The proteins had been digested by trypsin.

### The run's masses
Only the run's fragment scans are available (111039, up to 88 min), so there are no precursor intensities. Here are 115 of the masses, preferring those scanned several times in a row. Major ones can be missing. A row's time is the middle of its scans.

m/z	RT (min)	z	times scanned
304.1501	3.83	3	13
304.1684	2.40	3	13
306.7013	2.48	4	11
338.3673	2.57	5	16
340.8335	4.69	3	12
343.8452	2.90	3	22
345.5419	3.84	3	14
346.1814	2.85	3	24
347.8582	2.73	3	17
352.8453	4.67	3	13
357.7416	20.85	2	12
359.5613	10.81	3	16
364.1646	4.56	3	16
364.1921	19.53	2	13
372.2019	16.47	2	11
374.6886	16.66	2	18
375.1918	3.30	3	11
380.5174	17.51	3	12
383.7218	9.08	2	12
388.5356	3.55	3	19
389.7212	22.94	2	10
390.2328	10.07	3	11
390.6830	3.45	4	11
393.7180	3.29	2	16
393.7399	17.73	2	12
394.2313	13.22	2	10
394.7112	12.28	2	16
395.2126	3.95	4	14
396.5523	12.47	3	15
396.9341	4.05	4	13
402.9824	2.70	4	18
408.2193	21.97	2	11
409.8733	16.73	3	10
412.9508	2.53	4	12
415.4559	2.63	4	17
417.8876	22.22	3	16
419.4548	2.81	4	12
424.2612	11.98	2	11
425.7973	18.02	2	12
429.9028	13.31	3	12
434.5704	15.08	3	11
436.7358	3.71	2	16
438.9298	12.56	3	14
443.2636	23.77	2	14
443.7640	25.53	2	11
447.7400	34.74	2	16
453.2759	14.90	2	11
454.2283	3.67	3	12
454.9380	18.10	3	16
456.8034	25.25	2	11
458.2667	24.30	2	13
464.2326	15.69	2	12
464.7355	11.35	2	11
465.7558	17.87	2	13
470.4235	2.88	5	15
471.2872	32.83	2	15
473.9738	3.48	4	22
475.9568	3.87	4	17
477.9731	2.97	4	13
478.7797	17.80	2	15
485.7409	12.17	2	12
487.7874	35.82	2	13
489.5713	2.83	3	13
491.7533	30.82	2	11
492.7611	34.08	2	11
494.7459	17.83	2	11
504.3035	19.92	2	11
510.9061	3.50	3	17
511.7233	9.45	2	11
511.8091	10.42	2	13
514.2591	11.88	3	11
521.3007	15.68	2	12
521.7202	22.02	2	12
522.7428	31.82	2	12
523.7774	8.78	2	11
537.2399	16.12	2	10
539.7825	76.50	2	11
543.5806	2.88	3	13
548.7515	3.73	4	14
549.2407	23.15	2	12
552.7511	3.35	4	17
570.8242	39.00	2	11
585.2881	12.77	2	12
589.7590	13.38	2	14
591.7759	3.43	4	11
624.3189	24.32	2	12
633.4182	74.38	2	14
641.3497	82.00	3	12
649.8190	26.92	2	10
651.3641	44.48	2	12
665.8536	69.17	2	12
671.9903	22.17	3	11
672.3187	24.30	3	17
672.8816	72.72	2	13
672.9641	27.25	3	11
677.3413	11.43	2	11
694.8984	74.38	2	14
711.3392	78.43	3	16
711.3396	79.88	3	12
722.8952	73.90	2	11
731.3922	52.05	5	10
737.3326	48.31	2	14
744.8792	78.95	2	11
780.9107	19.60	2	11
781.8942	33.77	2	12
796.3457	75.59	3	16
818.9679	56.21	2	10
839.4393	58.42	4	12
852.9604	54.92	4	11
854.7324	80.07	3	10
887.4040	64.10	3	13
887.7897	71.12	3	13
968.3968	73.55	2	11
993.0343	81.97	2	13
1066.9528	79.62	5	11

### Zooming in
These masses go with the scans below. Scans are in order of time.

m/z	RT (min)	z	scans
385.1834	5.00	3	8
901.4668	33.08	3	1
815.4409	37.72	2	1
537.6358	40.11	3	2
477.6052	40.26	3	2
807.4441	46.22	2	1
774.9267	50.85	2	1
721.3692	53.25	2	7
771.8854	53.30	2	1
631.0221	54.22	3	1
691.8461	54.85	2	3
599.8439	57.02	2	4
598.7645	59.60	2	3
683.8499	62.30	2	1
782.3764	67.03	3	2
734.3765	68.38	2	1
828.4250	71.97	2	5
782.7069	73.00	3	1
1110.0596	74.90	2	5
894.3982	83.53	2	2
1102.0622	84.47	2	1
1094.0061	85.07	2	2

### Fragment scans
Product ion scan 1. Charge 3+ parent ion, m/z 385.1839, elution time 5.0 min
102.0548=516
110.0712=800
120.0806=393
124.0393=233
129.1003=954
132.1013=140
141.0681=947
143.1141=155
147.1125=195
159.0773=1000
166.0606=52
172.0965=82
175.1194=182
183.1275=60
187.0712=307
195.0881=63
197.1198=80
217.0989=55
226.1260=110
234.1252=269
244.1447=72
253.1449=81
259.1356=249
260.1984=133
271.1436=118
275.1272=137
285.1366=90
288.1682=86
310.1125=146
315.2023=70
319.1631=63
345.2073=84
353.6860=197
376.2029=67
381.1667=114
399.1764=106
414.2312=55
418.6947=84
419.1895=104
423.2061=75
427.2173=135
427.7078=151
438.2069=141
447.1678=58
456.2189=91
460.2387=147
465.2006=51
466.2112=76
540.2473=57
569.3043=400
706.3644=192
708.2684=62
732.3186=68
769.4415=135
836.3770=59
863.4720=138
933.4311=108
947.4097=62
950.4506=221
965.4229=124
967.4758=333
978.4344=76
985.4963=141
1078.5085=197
Identified fragments: 102.0548 = E immonium | 120.0806 = F immonium | 147.1125 = y1+ | 159.0773 = a2+ | 187.0712 = b2+ | 260.1984 = y2+ | 353.6860 = y6++ | 427.2173 = y7++ | 540.2473 = y9-NH3++ | 706.3644 = y6+ | 950.4506 = y8-NH3+ | 967.4758 = y8+ | 1078.5085 = y9-H2O+
Assignment: GENFTETDIK (0.95)

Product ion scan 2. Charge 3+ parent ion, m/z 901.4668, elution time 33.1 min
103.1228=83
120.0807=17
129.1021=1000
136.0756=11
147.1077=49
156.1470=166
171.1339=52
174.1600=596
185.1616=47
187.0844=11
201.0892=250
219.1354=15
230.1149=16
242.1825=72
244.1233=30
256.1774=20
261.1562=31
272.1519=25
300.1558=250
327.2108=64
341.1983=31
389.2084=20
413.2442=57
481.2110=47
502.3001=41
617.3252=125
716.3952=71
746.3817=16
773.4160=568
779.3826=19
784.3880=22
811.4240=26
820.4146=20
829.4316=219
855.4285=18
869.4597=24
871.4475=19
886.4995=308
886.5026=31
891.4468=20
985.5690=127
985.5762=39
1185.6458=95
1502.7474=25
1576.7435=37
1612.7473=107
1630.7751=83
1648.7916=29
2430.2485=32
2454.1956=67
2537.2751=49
Identified fragments: no ion series assigned
Assignment: unassigned

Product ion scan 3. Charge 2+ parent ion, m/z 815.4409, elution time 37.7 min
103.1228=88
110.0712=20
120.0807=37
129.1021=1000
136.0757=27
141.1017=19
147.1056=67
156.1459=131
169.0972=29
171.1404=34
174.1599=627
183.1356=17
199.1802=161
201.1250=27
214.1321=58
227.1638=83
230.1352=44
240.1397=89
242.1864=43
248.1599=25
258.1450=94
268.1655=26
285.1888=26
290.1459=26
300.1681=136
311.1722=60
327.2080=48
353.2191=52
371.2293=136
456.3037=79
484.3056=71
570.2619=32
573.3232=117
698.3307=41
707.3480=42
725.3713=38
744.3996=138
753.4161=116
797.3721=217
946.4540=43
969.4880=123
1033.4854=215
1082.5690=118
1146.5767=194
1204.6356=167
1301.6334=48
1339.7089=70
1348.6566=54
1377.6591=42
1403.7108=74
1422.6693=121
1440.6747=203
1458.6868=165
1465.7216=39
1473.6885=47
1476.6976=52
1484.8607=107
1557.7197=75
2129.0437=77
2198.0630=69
Identified fragments: 129.1021 = y1-H2O+ | 199.1802 = a2+ | 248.1599 = y2+ | 353.2191 = b4-H2O+ | 371.2293 = b4+ | 573.3232 = y5+ | 753.4161 = y7-CH4SO+ | 946.4540 = y8+ | 969.4880 = y9-CH4SO+ | 1033.4854 = y9+ | 1082.5690 = y10-CH4SO+ | 1146.5767 = y10+ | 1339.7089 = y13-CH4SO+ | 1403.7108 = y13+
Assignment: LISGIISEPM[Oxidation]PEVTK (0.99)

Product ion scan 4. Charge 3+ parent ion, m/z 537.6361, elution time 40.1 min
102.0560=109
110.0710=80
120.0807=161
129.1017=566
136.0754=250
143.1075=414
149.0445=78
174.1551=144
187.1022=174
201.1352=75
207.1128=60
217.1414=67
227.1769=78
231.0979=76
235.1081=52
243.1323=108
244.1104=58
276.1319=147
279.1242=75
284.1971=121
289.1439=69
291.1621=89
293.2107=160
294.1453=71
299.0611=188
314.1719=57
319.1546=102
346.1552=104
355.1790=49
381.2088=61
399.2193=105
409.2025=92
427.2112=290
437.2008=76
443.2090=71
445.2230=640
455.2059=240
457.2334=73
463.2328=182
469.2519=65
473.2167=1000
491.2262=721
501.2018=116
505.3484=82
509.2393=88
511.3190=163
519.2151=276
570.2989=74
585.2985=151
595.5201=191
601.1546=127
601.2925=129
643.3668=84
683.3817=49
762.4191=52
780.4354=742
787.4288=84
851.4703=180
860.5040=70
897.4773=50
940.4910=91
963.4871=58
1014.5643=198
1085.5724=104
Identified fragments: 102.0560 = E immonium | 110.0710 = H immonium | 129.1017 = y1-H2O+ | 136.0754 = Y immonium | 284.1971 = b3+ | 469.2519 = y4+ | 570.2989 = y5+ | 683.3817 = y6+ | 762.4191 = y7-H2O+ | 780.4354 = y7+ | 851.4703 = y8+ | 1085.5724 = y10+
Assignment: GILIEAYAPLTHGQK (0.99)

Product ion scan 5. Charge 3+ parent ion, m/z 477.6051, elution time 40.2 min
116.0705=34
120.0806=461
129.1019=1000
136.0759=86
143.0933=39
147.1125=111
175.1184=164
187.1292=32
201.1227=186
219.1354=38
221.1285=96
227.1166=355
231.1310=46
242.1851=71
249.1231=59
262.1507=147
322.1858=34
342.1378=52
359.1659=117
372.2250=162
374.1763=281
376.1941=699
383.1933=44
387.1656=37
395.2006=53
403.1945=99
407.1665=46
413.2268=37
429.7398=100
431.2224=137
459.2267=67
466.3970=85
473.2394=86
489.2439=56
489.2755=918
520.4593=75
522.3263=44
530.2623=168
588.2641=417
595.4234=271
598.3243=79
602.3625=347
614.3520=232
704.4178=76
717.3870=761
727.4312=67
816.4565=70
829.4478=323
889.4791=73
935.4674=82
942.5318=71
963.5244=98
Identified fragments: 120.0806 = F immonium | 175.1184 = y1+ | 242.1851 = b2+ | 262.1507 = y2+ | 359.1659 = y3-NH3+ | 376.1941 = y3+ | 473.2394 = internal PEFV | 489.2755 = y4+ | 588.2641 = internal PEFVD | 598.3243 = b5-NH3+ | 602.3625 = y5+ | 717.3870 = y6+ | 816.4565 = y7+ | 829.4478 = b7+ | 942.5318 = b8+ | 963.5244 = y8+
Assignment: LKPEFVDIINSR (0.98)

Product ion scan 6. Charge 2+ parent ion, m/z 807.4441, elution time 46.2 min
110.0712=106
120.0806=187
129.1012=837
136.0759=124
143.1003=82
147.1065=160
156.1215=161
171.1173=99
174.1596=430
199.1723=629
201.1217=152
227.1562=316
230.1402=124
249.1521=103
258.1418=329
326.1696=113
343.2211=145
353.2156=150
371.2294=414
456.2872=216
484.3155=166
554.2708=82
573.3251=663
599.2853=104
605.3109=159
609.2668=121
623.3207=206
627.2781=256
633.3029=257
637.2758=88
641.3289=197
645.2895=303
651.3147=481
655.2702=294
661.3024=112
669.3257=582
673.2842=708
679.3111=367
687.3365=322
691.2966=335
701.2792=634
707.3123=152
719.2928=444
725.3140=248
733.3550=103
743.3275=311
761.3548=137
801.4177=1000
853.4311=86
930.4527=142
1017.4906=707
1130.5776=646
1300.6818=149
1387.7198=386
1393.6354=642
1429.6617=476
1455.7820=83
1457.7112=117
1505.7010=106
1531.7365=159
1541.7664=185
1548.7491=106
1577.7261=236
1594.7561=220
Against scan 3, this peptide measures about 15.99 Da lighter. The peaks in common include that scan's b4+ and y5+. Moved by the same mass: that scan's y8+ to 930.4527, y9+ to 1017.4906, y10+ to 1130.5776, y13+ to 1387.7198.
Identified fragments: 129.1012 = y1-H2O+ | 326.1696 = internal PEV | 353.2156 = b4-H2O+ | 371.2294 = b4+ | 484.3155 = b5+ | 573.3251 = y5+ | 687.3365 = y6-NH3+ | 801.4177 = y7+ | 930.4527 = y8+ | 1017.4906 = y9+ | 1130.5776 = y10+ | 1300.6818 = y12+ | 1387.7198 = y13+
Assignment: LISGIISEPMPEVTK (0.99)

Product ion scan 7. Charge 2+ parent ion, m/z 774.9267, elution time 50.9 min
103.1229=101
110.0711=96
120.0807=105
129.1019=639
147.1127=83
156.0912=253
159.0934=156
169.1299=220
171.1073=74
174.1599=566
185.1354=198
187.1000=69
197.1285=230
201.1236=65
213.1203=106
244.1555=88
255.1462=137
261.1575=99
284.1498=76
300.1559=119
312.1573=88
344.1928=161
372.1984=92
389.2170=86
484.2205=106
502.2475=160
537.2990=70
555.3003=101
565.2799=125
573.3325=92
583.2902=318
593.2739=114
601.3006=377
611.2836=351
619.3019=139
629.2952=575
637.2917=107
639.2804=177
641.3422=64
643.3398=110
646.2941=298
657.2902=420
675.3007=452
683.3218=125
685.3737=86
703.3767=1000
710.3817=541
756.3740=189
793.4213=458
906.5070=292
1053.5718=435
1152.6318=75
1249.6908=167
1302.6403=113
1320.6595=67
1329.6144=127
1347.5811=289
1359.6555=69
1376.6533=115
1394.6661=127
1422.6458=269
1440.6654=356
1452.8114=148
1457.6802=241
Identified fragments: 120.0807 = F immonium | 129.1019 = y1-H2O+ | 147.1127 = y1+ | 261.1575 = y2+ | 300.1559 = b3+ | 389.2170 = y3+ | 573.3325 = y5+ | 643.3398 = b6+ | 793.4213 = y7+ | 906.5070 = y8+ | 1053.5718 = y9+ | 1152.6318 = y10+ | 1249.6908 = y11+
Assignment: IADPVFIGYAIQNK (0.99)

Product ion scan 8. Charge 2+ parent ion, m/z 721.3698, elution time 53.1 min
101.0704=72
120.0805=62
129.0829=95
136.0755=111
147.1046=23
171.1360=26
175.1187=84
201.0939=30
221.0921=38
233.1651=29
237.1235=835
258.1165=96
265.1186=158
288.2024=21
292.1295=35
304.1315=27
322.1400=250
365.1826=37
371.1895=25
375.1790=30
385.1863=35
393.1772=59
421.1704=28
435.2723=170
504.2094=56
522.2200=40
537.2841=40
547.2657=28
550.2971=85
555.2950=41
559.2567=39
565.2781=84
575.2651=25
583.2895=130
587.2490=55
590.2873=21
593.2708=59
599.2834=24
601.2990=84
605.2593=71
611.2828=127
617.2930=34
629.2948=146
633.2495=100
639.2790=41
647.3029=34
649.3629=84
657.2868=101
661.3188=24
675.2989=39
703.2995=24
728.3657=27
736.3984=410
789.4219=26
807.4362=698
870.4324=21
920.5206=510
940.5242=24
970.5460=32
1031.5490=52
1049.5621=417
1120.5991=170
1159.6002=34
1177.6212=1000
Identified fragments: 120.0805 = F immonium | 136.0755 = Y immonium | 175.1187 = y1+ | 221.0921 = internal YG | 237.1235 = a2+ | 265.1186 = b2+ | 288.2024 = y2+ | 292.1295 = internal YGA | 304.1315 = b3-H2O+ | 322.1400 = b3+ | 365.1826 = a4+ | 371.1895 = internal GAEL | 393.1772 = b4+ | 421.1704 = internal YGAE | 435.2723 = y3+ | 504.2094 = b5-H2O+ | 522.2200 = b5+ | 550.2971 = y4+ | 617.2930 = b6-H2O+ | 649.3629 = y5+ | 736.3984 = y6+ | 789.4219 = y7-H2O+ | 807.4362 = y7+ | 920.5206 = y8+ | 1031.5490 = y9-H2O+ | 1049.5621 = y9+ | 1120.5991 = y10+ | 1159.6002 = y11-H2O+ | 1177.6212 = y11+
Assignment: TYGAELASVDFLR (0.99)

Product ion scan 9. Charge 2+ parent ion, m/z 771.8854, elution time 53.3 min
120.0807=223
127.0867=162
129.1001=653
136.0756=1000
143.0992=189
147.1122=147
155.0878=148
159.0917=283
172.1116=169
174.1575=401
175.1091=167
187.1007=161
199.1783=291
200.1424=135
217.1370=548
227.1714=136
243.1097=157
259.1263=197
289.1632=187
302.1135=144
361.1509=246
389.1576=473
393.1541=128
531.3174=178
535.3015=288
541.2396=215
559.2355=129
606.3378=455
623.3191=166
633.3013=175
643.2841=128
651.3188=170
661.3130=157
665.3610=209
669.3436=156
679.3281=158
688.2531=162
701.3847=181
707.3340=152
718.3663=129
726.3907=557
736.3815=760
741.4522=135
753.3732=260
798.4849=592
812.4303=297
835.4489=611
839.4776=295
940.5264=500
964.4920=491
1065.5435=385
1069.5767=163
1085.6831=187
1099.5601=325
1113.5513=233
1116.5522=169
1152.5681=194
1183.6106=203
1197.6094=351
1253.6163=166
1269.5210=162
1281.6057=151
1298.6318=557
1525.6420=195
Identified fragments: 120.0807 = F immonium | 136.0756 = Y immonium | 217.1370 = a2+ | 726.3907 = y6+ | 839.4776 = y7+ | 940.5264 = y8+ | 1069.5767 = y9+ | 1183.6106 = y10+ | 1281.6057 = y11-NH3+ | 1298.6318 = y11+
Assignment: MIDNETLGYFIAR (0.99)

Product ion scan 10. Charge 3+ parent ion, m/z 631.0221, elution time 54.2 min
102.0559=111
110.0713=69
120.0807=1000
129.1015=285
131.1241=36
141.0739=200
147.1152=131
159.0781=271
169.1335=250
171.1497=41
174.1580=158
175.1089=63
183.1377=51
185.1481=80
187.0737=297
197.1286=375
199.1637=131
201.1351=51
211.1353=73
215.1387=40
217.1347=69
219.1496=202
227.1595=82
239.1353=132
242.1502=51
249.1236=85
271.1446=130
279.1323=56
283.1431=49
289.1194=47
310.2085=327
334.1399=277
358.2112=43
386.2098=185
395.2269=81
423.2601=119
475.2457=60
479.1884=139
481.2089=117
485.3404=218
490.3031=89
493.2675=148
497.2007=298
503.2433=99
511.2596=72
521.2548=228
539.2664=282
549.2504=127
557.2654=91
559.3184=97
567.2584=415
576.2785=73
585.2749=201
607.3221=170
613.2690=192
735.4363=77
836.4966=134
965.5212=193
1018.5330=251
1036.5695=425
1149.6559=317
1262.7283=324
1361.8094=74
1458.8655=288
Identified fragments: 102.0559 = E immonium | 120.0807 = F immonium | 129.1015 = y1-H2O+ | 147.1152 = y1+ | 159.0781 = a2+ | 187.0737 = b2+ | 334.1399 = b3+ | 485.3404 = y4+ | 735.4363 = y6+ | 836.4966 = y7+ | 965.5212 = y8+ | 1036.5695 = y9+ | 1149.6559 = y10+ | 1262.7283 = y11+ | 1361.8094 = y12+ | 1458.8655 = y13+
Assignment: GEFVPVLLAETSYPIKK (0.99)

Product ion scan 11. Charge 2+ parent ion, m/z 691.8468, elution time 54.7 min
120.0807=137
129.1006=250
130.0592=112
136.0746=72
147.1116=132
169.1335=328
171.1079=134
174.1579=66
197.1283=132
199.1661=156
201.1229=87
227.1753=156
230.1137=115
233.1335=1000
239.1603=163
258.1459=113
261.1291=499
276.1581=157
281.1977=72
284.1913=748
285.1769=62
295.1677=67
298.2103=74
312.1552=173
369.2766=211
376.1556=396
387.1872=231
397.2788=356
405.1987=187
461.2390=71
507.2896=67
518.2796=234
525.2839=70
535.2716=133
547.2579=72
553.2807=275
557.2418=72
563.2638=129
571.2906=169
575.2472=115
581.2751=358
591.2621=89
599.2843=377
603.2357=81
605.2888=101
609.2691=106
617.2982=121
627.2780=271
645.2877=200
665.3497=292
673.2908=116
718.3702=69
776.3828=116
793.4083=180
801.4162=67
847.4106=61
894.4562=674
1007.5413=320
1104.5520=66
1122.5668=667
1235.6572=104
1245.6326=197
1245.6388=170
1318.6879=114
Identified fragments: 120.0807 = F immonium | 129.1006 = y1-H2O+ | 147.1116 = y1+ | 197.1283 = b2-CH4SO+ | 230.1137 = internal TQ | 233.1335 = a2+ | 258.1459 = y2-H2O+ | 261.1291 = b2+ | 276.1581 = y2+ | 312.1552 = b3-CH4SO+ | 376.1556 = b3+ | 387.1872 = y3-H2O+ | 405.1987 = y3+ | 518.2796 = y4+ | 553.2807 = y9-NH3++ | 665.3497 = y5+ | 776.3828 = y6-NH3+ | 793.4083 = y6+ | 801.4162 = b7-CH4SO+ | 847.4106 = b7-H2O+ | 894.4562 = y7+ | 1007.5413 = y8+ | 1104.5520 = y9-H2O+ | 1122.5668 = y9+ | 1235.6572 = y10+
Assignment: M[Oxidation]LDITQFIEEK (0.99)

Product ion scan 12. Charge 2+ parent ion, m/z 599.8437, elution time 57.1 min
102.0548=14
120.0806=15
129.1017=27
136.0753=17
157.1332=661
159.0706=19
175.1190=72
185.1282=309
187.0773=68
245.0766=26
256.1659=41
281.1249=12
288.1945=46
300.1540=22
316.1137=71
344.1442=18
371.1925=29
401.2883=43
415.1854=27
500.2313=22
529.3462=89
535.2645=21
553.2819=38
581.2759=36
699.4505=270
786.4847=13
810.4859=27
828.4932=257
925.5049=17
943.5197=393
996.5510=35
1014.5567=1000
Identified fragments: 102.0548 = E immonium | 157.1332 = a2+ | 175.1190 = y1+ | 185.1282 = b2+ | 245.0766 = internal DE | 256.1659 = b3+ | 300.1540 = internal IAD | 316.1137 = internal ADE | 344.1442 = internal DEV | 371.1925 = b4+ | 401.2883 = y3+ | 415.1854 = internal ADEV | 500.2313 = b5+ | 529.3462 = y4+ | 699.4505 = y6+ | 810.4859 = y7-H2O+ | 828.4932 = y7+ | 925.5049 = y8-H2O+ | 943.5197 = y8+ | 996.5510 = y9-H2O+ | 1014.5567 = y9+
Assignment: AIADEVAQILR (0.99)

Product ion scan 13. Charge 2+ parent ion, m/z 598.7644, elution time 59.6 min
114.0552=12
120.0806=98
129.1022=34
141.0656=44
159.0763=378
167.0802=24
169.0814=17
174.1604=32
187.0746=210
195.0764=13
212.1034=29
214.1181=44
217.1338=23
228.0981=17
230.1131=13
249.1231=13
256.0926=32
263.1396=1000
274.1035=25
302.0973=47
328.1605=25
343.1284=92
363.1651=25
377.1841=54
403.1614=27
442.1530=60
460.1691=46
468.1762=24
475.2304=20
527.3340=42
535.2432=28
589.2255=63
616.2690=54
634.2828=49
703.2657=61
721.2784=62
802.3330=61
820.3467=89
Identified fragments: 120.0806 = F immonium | 159.0763 = a2+ | 187.0746 = b2+ | 212.1034 = internal NP | 214.1181 = internal NV | 249.1231 = internal TF | 263.1396 = y2+ | 274.1035 = a3+ | 302.0973 = b3+ | 328.1605 = internal NVN | 363.1651 = internal TFN | 377.1841 = y3+ | 442.1530 = b5-H2O+ | 460.1691 = b5+ | 475.2304 = internal FNVN | 589.2255 = b6-H2O+ | 703.2657 = b7-H2O+ | 721.2784 = b7+ | 802.3330 = b8-H2O+ | 820.3467 = b8+
Assignment: DADGTFNVNPF (0.99)

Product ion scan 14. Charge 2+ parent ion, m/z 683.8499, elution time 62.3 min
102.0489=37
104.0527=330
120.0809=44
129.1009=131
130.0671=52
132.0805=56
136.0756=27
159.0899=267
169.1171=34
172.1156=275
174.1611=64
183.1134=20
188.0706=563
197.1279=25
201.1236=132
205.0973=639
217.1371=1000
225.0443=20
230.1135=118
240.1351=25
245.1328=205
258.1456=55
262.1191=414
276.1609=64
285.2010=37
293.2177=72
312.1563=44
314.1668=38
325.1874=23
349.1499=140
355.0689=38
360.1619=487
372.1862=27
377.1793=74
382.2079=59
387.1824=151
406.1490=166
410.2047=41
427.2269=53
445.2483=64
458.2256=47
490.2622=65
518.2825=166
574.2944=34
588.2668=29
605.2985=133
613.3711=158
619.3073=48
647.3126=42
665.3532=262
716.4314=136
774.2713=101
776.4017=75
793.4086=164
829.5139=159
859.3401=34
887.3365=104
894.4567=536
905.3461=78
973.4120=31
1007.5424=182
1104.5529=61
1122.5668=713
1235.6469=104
Against scan 11, this peptide measures about 15.99 Da lighter. Shared peaks include scan 11's y4+, y5+, y6+, y7+, y8+, y9+ and y10+. Shifted by that mass: scan 11's b2+ to 245.1328, b3+ to 360.1619.
Identified fragments: 104.0527 = M immonium | 120.0809 = F immonium | 129.1009 = y1-H2O+ | 217.1371 = a2+ | 230.1135 = internal TQ | 245.1328 = b2+ | 258.1456 = y2-H2O+ | 360.1619 = b3+ | 377.1793 = internal TQF | 387.1824 = y3-H2O+ | 458.2256 = internal DITQ | 518.2825 = y4+ | 574.2944 = b5+ | 665.3532 = y5+ | 793.4086 = y6+ | 894.4567 = y7+ | 1007.5424 = y8+ | 1104.5529 = y9-H2O+ | 1122.5668 = y9+ | 1235.6469 = y10+
Assignment: MLDITQFIEEK (0.99)

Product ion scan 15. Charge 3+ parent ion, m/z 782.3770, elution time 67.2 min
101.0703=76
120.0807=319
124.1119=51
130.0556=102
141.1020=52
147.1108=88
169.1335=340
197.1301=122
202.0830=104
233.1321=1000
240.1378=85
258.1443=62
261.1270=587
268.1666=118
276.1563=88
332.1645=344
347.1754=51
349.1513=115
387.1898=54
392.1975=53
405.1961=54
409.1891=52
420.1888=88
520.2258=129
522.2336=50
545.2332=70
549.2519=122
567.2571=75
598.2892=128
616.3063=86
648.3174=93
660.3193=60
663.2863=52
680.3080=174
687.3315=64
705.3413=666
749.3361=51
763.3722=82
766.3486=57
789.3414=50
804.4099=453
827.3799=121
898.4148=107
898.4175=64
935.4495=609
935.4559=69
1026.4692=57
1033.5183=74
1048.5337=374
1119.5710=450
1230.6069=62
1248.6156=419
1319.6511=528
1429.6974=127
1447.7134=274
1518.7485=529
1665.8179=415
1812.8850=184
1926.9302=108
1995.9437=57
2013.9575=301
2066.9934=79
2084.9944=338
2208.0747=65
Identified fragments: 101.0703 = Q immonium | 120.0807 = F immonium | 147.1108 = y1+ | 197.1301 = b2-CH4SO+ | 202.0830 = internal SN | 233.1321 = a2+ | 258.1443 = y2-H2O+ | 261.1270 = b2+ | 268.1666 = b3-CH4SO+ | 276.1563 = y2+ | 332.1645 = b3+ | 349.1513 = internal SNF | 387.1898 = y3-H2O+ | 405.1961 = y3+ | 409.1891 = internal NFF | 420.1888 = internal ASNF | 520.2258 = y4+ | 616.3063 = b6-CH4SO+ | 648.3174 = y5+ | 663.2863 = b6-NH3+ | 680.3080 = b6+ | 687.3315 = y6-H2O+ | 705.3413 = y6+ | 763.3722 = b7-CH4SO+ | 804.4099 = y7+ | 827.3799 = b7+ | 898.4148 = b8+ | 935.4495 = y8+ | 1026.4692 = b9+ | 1048.5337 = y9+ | 1119.5710 = y10+ | 1230.6069 = y11-H2O+ | 1248.6156 = y11+ | 1319.6511 = y12+ | 1429.6974 = y13-H2O+ | 1447.7134 = y13+ | 1518.7485 = y14+ | 1665.8179 = y15+ | 1812.8850 = y16+ | 1926.9302 = y17+ | 1995.9437 = y18-H2O+ | 2013.9575 = y18+ | 2066.9934 = y19-H2O+ | 2084.9944 = y19+
Assignment: M[Oxidation]LASNFFAQAEALMVGKDEEK (0.99)

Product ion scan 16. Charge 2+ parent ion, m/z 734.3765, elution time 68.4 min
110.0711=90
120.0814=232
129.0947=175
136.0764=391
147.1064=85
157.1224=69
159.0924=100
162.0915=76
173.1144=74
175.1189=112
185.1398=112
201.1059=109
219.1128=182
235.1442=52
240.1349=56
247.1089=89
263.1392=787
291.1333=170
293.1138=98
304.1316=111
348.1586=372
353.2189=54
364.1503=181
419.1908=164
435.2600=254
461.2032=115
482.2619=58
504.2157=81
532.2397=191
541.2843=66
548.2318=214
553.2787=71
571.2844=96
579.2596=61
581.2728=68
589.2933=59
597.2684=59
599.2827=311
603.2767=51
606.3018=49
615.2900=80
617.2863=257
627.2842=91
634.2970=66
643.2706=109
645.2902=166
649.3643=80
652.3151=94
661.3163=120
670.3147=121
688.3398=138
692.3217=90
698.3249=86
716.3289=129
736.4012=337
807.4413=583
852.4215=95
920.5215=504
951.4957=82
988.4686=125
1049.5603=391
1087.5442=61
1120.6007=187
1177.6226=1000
Compared with scan 8, the neutral mass is about 26.01 Da heavier. Recurring here: that scan's y1+, y5+, y6+, y7+, y8+, y9+, y10+ and y11+. Moved by the same mass: scan 8's b2+ to 291.1333, b3+ to 348.1586, b4+ to 419.1908, b5+ to 548.2318.
Identified fragments: 120.0814 = F immonium | 136.0764 = Y immonium | 175.1189 = y1+ | 263.1392 = a2+ | 291.1333 = b2+ | 348.1586 = b3+ | 419.1908 = b4+ | 548.2318 = b5+ | 649.3643 = y5+ | 661.3163 = b6+ | 736.4012 = y6+ | 807.4413 = y7+ | 920.5215 = y8+ | 1049.5603 = y9+ | 1120.6007 = y10+ | 1177.6226 = y11+
Assignment: [Delta:H(2)C(2)]-TYGAELASVDFLR (0.85)

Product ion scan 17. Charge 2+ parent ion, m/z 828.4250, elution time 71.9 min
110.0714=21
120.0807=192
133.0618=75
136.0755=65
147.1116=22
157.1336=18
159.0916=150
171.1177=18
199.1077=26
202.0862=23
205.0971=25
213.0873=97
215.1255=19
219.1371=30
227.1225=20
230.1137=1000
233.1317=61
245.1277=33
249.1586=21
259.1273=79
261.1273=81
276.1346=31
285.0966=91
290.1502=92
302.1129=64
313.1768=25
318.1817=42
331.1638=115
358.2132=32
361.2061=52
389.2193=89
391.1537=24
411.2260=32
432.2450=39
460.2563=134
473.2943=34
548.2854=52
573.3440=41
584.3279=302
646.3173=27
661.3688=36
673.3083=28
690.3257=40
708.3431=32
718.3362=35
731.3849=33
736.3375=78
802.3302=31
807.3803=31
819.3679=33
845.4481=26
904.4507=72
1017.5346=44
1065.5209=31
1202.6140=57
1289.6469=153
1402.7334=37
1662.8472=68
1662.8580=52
Identified fragments: 120.0807 = F immonium | 133.0618 = y1+ | 136.0755 = Y immonium | 199.1077 = internal TP | 205.0971 = internal GF | 213.0873 = y2-NH3+ | 230.1137 = y2+ | 290.1502 = b3+ | 318.1817 = internal AFV | 331.1638 = y3+ | 389.2193 = b4+ | 460.2563 = b5+ | 573.3440 = b6+ | 845.4481 = b9+ | 1065.5209 = b11+
Assignment: AAFVAIGNTYGFLTPN (0.99)

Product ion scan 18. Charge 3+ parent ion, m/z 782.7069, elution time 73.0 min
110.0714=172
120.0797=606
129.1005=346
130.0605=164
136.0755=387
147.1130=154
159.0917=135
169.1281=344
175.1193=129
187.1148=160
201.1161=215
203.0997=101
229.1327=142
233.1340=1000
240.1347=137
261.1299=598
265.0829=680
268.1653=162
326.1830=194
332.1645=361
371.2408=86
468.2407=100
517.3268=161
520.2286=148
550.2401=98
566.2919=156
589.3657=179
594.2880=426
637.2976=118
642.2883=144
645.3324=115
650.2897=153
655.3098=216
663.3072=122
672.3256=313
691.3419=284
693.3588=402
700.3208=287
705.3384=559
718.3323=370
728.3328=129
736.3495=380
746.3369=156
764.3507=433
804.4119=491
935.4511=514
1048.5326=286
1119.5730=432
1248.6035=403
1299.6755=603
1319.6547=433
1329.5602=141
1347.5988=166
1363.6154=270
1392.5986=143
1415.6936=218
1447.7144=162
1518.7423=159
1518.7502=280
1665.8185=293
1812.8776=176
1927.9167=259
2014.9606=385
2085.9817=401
Identified fragments: 120.0797 = F immonium | 147.1130 = y1+ | 233.1340 = a2+ | 261.1299 = b2+ | 268.1653 = b3-CH4SO+ | 332.1645 = b3+ | 520.2286 = y4+ | 705.3384 = y6+ | 804.4119 = y7+ | 935.4511 = y8+ | 1048.5326 = y9+ | 1119.5730 = y10+ | 1319.6547 = y12+ | 1447.7144 = y13+ | 1518.7502 = y14+ | 1665.8185 = y15+ | 1812.8776 = y16+
Assignment: M[Oxidation]LASNFFAQAEALMVGKDEEK selected as M+1 (0.45); M[Oxidation]LASN[Deamidated]FFAQAEALMVGKDEEK (0.40)
The 1 Da shift has two readings: isotope or deamidation.

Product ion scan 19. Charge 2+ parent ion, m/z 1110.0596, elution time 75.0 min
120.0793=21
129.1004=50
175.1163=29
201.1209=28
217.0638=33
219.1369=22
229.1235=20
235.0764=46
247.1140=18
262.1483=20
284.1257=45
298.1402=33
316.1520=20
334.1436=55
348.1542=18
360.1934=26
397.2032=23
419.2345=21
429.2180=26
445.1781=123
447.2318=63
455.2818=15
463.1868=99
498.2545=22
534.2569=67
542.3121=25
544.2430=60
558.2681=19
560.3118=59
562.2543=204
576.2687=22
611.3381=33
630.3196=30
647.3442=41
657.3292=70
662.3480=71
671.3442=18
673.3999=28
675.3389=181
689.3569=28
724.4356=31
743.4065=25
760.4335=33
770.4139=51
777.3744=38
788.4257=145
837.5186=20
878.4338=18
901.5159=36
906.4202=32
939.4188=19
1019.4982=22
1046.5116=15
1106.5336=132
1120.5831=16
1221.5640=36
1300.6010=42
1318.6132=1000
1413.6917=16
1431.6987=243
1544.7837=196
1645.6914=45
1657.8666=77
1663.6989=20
Identified fragments: 201.1209 = a2+ | 217.0638 = internal SM[Oxidation]-H2O | 235.0764 = internal SM[Oxidation] | 247.1140 = internal M[Oxidation]V | 298.1402 = b3-H2O+ | 316.1520 = b3+ | 334.1436 = internal SM[Oxidation]V | 360.1934 = internal M[Oxidation]VI | 445.1781 = b4-H2O+ | 463.1868 = b4+ | 498.2545 = b5-CH4SO+ | 534.2569 = a5+ | 544.2430 = b5-H2O+ | 562.2543 = b5+ | 611.3381 = b6-CH4SO+ | 647.3442 = a6+ | 657.3292 = b6-H2O+ | 662.3480 = y6+ | 675.3389 = b6+ | 760.4335 = a7+ | 770.4139 = b7-H2O+ | 777.3744 = y7+ | 788.4257 = b7+ | 901.5159 = b8+ | 906.4202 = y8+ | 1019.4982 = y9+ | 1106.5336 = y10+ | 1221.5640 = y11+ | 1300.6010 = y12-H2O+ | 1318.6132 = y12+ | 1413.6917 = y13-H2O+ | 1431.6987 = y13+ | 1544.7837 = y14+ | 1657.8666 = y15+
Assignment: DLSM[Oxidation]VILLPDSIEDESTGLR (0.99)

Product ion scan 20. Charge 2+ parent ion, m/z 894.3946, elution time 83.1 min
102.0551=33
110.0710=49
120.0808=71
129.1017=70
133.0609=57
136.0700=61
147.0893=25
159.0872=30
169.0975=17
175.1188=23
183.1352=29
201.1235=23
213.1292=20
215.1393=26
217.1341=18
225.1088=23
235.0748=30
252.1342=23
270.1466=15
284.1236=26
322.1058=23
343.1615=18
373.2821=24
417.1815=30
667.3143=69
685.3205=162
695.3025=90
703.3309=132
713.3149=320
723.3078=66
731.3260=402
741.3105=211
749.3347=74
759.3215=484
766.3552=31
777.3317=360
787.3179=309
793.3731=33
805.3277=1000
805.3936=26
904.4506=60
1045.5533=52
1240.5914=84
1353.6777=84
Identified fragments: no ion series assigned
Assignment: no reliable match

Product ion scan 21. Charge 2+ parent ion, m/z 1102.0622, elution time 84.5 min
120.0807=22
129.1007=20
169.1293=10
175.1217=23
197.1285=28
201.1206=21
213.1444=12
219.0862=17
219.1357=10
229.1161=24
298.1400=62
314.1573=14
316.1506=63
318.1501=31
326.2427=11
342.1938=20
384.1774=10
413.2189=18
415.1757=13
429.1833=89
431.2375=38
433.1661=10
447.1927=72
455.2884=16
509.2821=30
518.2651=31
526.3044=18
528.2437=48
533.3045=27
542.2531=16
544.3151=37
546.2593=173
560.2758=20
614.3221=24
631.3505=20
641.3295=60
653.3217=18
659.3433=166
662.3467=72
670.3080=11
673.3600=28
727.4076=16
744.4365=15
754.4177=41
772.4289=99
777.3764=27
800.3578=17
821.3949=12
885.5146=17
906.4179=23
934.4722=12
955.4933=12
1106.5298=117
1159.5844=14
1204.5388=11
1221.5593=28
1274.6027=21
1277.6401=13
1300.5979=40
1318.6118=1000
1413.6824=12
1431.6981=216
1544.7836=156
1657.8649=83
Against scan 19, the neutral mass is about 15.99 Da lighter. The peaks in common include scan 19's y7+, y8+, y10+, y11+, y12+, y13+, y14+ and y15+. Shifted by that mass: scan 19's b4+ to 447.1927, b5+ to 546.2593, b6+ to 659.3433, b7+ to 772.4289, b8+ to 885.5146.
Identified fragments: 175.1217 = y1+ | 201.1206 = a2+ | 229.1161 = b2+ | 298.1400 = b3-H2O+ | 316.1506 = b3+ | 318.1501 = internal SMV | 326.2427 = internal VIL | 429.1833 = b4-H2O+ | 447.1927 = b4+ | 518.2651 = a5+ | 528.2437 = b5-H2O+ | 533.3045 = y5+ | 546.2593 = b5+ | 631.3505 = a6+ | 641.3295 = b6-H2O+ | 659.3433 = b6+ | 662.3467 = y6+ | 744.4365 = a7+ | 754.4177 = b7-H2O+ | 772.4289 = b7+ | 777.3764 = y7+ | 885.5146 = b8+ | 906.4179 = y8+ | 1106.5298 = y10+ | 1204.5388 = y11-NH3+ | 1221.5593 = y11+ | 1300.5979 = y12-H2O+ | 1318.6118 = y12+ | 1413.6824 = y13-H2O+ | 1431.6981 = y13+ | 1544.7836 = y14+ | 1657.8649 = y15+
Assignment: DLSMVILLPDSIEDESTGLR (0.99)

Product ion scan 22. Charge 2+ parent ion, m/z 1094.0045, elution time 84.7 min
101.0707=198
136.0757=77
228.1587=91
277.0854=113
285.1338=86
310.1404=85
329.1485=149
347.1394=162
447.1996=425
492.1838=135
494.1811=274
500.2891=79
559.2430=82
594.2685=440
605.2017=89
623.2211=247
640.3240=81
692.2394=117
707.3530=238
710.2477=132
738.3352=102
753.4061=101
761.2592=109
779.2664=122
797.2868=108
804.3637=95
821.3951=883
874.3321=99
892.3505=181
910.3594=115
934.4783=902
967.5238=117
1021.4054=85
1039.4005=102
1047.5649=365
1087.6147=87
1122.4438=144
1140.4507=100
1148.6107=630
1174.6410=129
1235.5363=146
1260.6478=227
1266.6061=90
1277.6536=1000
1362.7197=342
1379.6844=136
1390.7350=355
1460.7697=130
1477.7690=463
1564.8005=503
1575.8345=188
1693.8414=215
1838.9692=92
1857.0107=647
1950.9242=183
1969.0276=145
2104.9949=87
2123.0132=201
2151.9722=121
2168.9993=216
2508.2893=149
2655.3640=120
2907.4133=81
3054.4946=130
Identified fragments: 101.0707 = Q immonium | 136.0757 = Y immonium | 277.0854 = internal M[Oxidation]E | 285.1338 = internal FH | 310.1404 = y2+ | 347.1394 = b3+ | 447.1996 = y3+ | 594.2685 = y4+ | 605.2017 = b5-H2O+ | 623.2211 = b5+ | 692.2394 = b6-H2O+ | 707.3530 = y5+ | 710.2477 = b6+ | 779.2664 = b7-H2O+ | 797.2868 = b7+ | 804.3637 = y6-NH3+ | 821.3951 = y6+ | 892.3505 = b8-H2O+ | 910.3594 = b8+ | 934.4783 = y7+ | 1021.4054 = b9-H2O+ | 1039.4005 = b9+ | 1047.5649 = y8+ | 1122.4438 = b10-H2O+ | 1140.4507 = b10+ | 1148.6107 = y9+ | 1235.5363 = b11-H2O+ | 1277.6536 = y10+ | 1390.7350 = y11+ | 1477.7690 = y12+ | 1564.8005 = y13+ | 1693.8414 = y14+ | 1950.9242 = y16-H2O+
Assignment: MSQM[Oxidation]ESSIETIINIFHQY (0.98)

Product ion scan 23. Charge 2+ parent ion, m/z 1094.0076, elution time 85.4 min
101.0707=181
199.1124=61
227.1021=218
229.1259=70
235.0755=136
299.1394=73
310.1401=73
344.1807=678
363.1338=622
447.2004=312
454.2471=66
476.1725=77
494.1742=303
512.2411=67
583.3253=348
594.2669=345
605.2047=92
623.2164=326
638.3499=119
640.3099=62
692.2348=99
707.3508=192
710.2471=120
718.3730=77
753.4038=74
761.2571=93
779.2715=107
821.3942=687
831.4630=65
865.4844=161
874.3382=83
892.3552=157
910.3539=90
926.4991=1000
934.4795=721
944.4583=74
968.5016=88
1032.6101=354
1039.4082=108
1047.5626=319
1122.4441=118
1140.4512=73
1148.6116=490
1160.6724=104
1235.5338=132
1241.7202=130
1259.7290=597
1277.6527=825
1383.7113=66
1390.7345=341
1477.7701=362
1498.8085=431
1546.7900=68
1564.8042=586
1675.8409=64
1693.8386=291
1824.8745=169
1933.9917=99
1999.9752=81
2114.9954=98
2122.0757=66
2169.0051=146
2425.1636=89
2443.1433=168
The same precursor as scan 22. A modification may sit on another residue here, which would move the fragments between the two sites. Recurring here: that scan's y7+, y8+, y9+, y10+, y11+, y12+, y13+ and y14+.
Identified fragments: 101.0707 = Q immonium | 235.0755 = b2+ | 310.1401 = y2+ | 344.1807 = internal IET | 363.1338 = b3+ | 447.2004 = y3+ | 494.1742 = b4+ | 594.2669 = y4+ | 605.2047 = b5-H2O+ | 623.2164 = b5+ | 692.2348 = b6-H2O+ | 707.3508 = y5+ | 710.2471 = b6+ | 779.2715 = b7-H2O+ | 821.3942 = y6+ | 892.3552 = b8-H2O+ | 934.4795 = y7+ | 1039.4082 = b9+ | 1047.5626 = y8+ | 1122.4441 = b10-H2O+ | 1140.4512 = b10+ | 1148.6116 = y9+ | 1235.5338 = b11-H2O+ | 1277.6527 = y10+ | 1390.7345 = y11+ | 1477.7701 = y12+ | 1546.7900 = y13-H2O+ | 1564.8042 = y13+ | 1675.8409 = y14-H2O+ | 1693.8386 = y14+ | 1824.8745 = y15+
Assignment: M[Oxidation]SQMESSIETIINIFHQY (0.98)

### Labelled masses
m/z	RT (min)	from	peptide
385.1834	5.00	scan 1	GENFTETDIK
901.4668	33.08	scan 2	unknown
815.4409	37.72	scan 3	LISGIISEPM[Oxidation]PEVTK
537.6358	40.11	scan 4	GILIEAYAPLTHGQK
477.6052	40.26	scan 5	LKPEFVDIINSR
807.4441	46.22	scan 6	LISGIISEPMPEVTK
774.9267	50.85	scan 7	IADPVFIGYAIQNK
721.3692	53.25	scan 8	TYGAELASVDFLR
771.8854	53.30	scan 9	MIDNETLGYFIAR
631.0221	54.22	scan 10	GEFVPVLLAETSYPIKK
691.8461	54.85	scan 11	M[Oxidation]LDITQFIEEK
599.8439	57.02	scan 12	AIADEVAQILR
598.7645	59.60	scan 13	DADGTFNVNPF
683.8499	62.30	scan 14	MLDITQFIEEK
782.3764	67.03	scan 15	M[Oxidation]LASNFFAQAEALMVGKDEEK
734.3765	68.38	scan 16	[Delta:H(2)C(2)]-TYGAELASVDFLR
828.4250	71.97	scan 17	AAFVAIGNTYGFLTPN
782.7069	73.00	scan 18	M[Oxidation]LASNFFAQAEALMVGKDEEK selected as M+1 (uncertain)
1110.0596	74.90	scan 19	DLSM[Oxidation]VILLPDSIEDESTGLR
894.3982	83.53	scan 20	unknown
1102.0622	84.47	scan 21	DLSMVILLPDSIEDESTGLR
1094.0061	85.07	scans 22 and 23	M[Oxidation]SQMESSIETIINIFHQY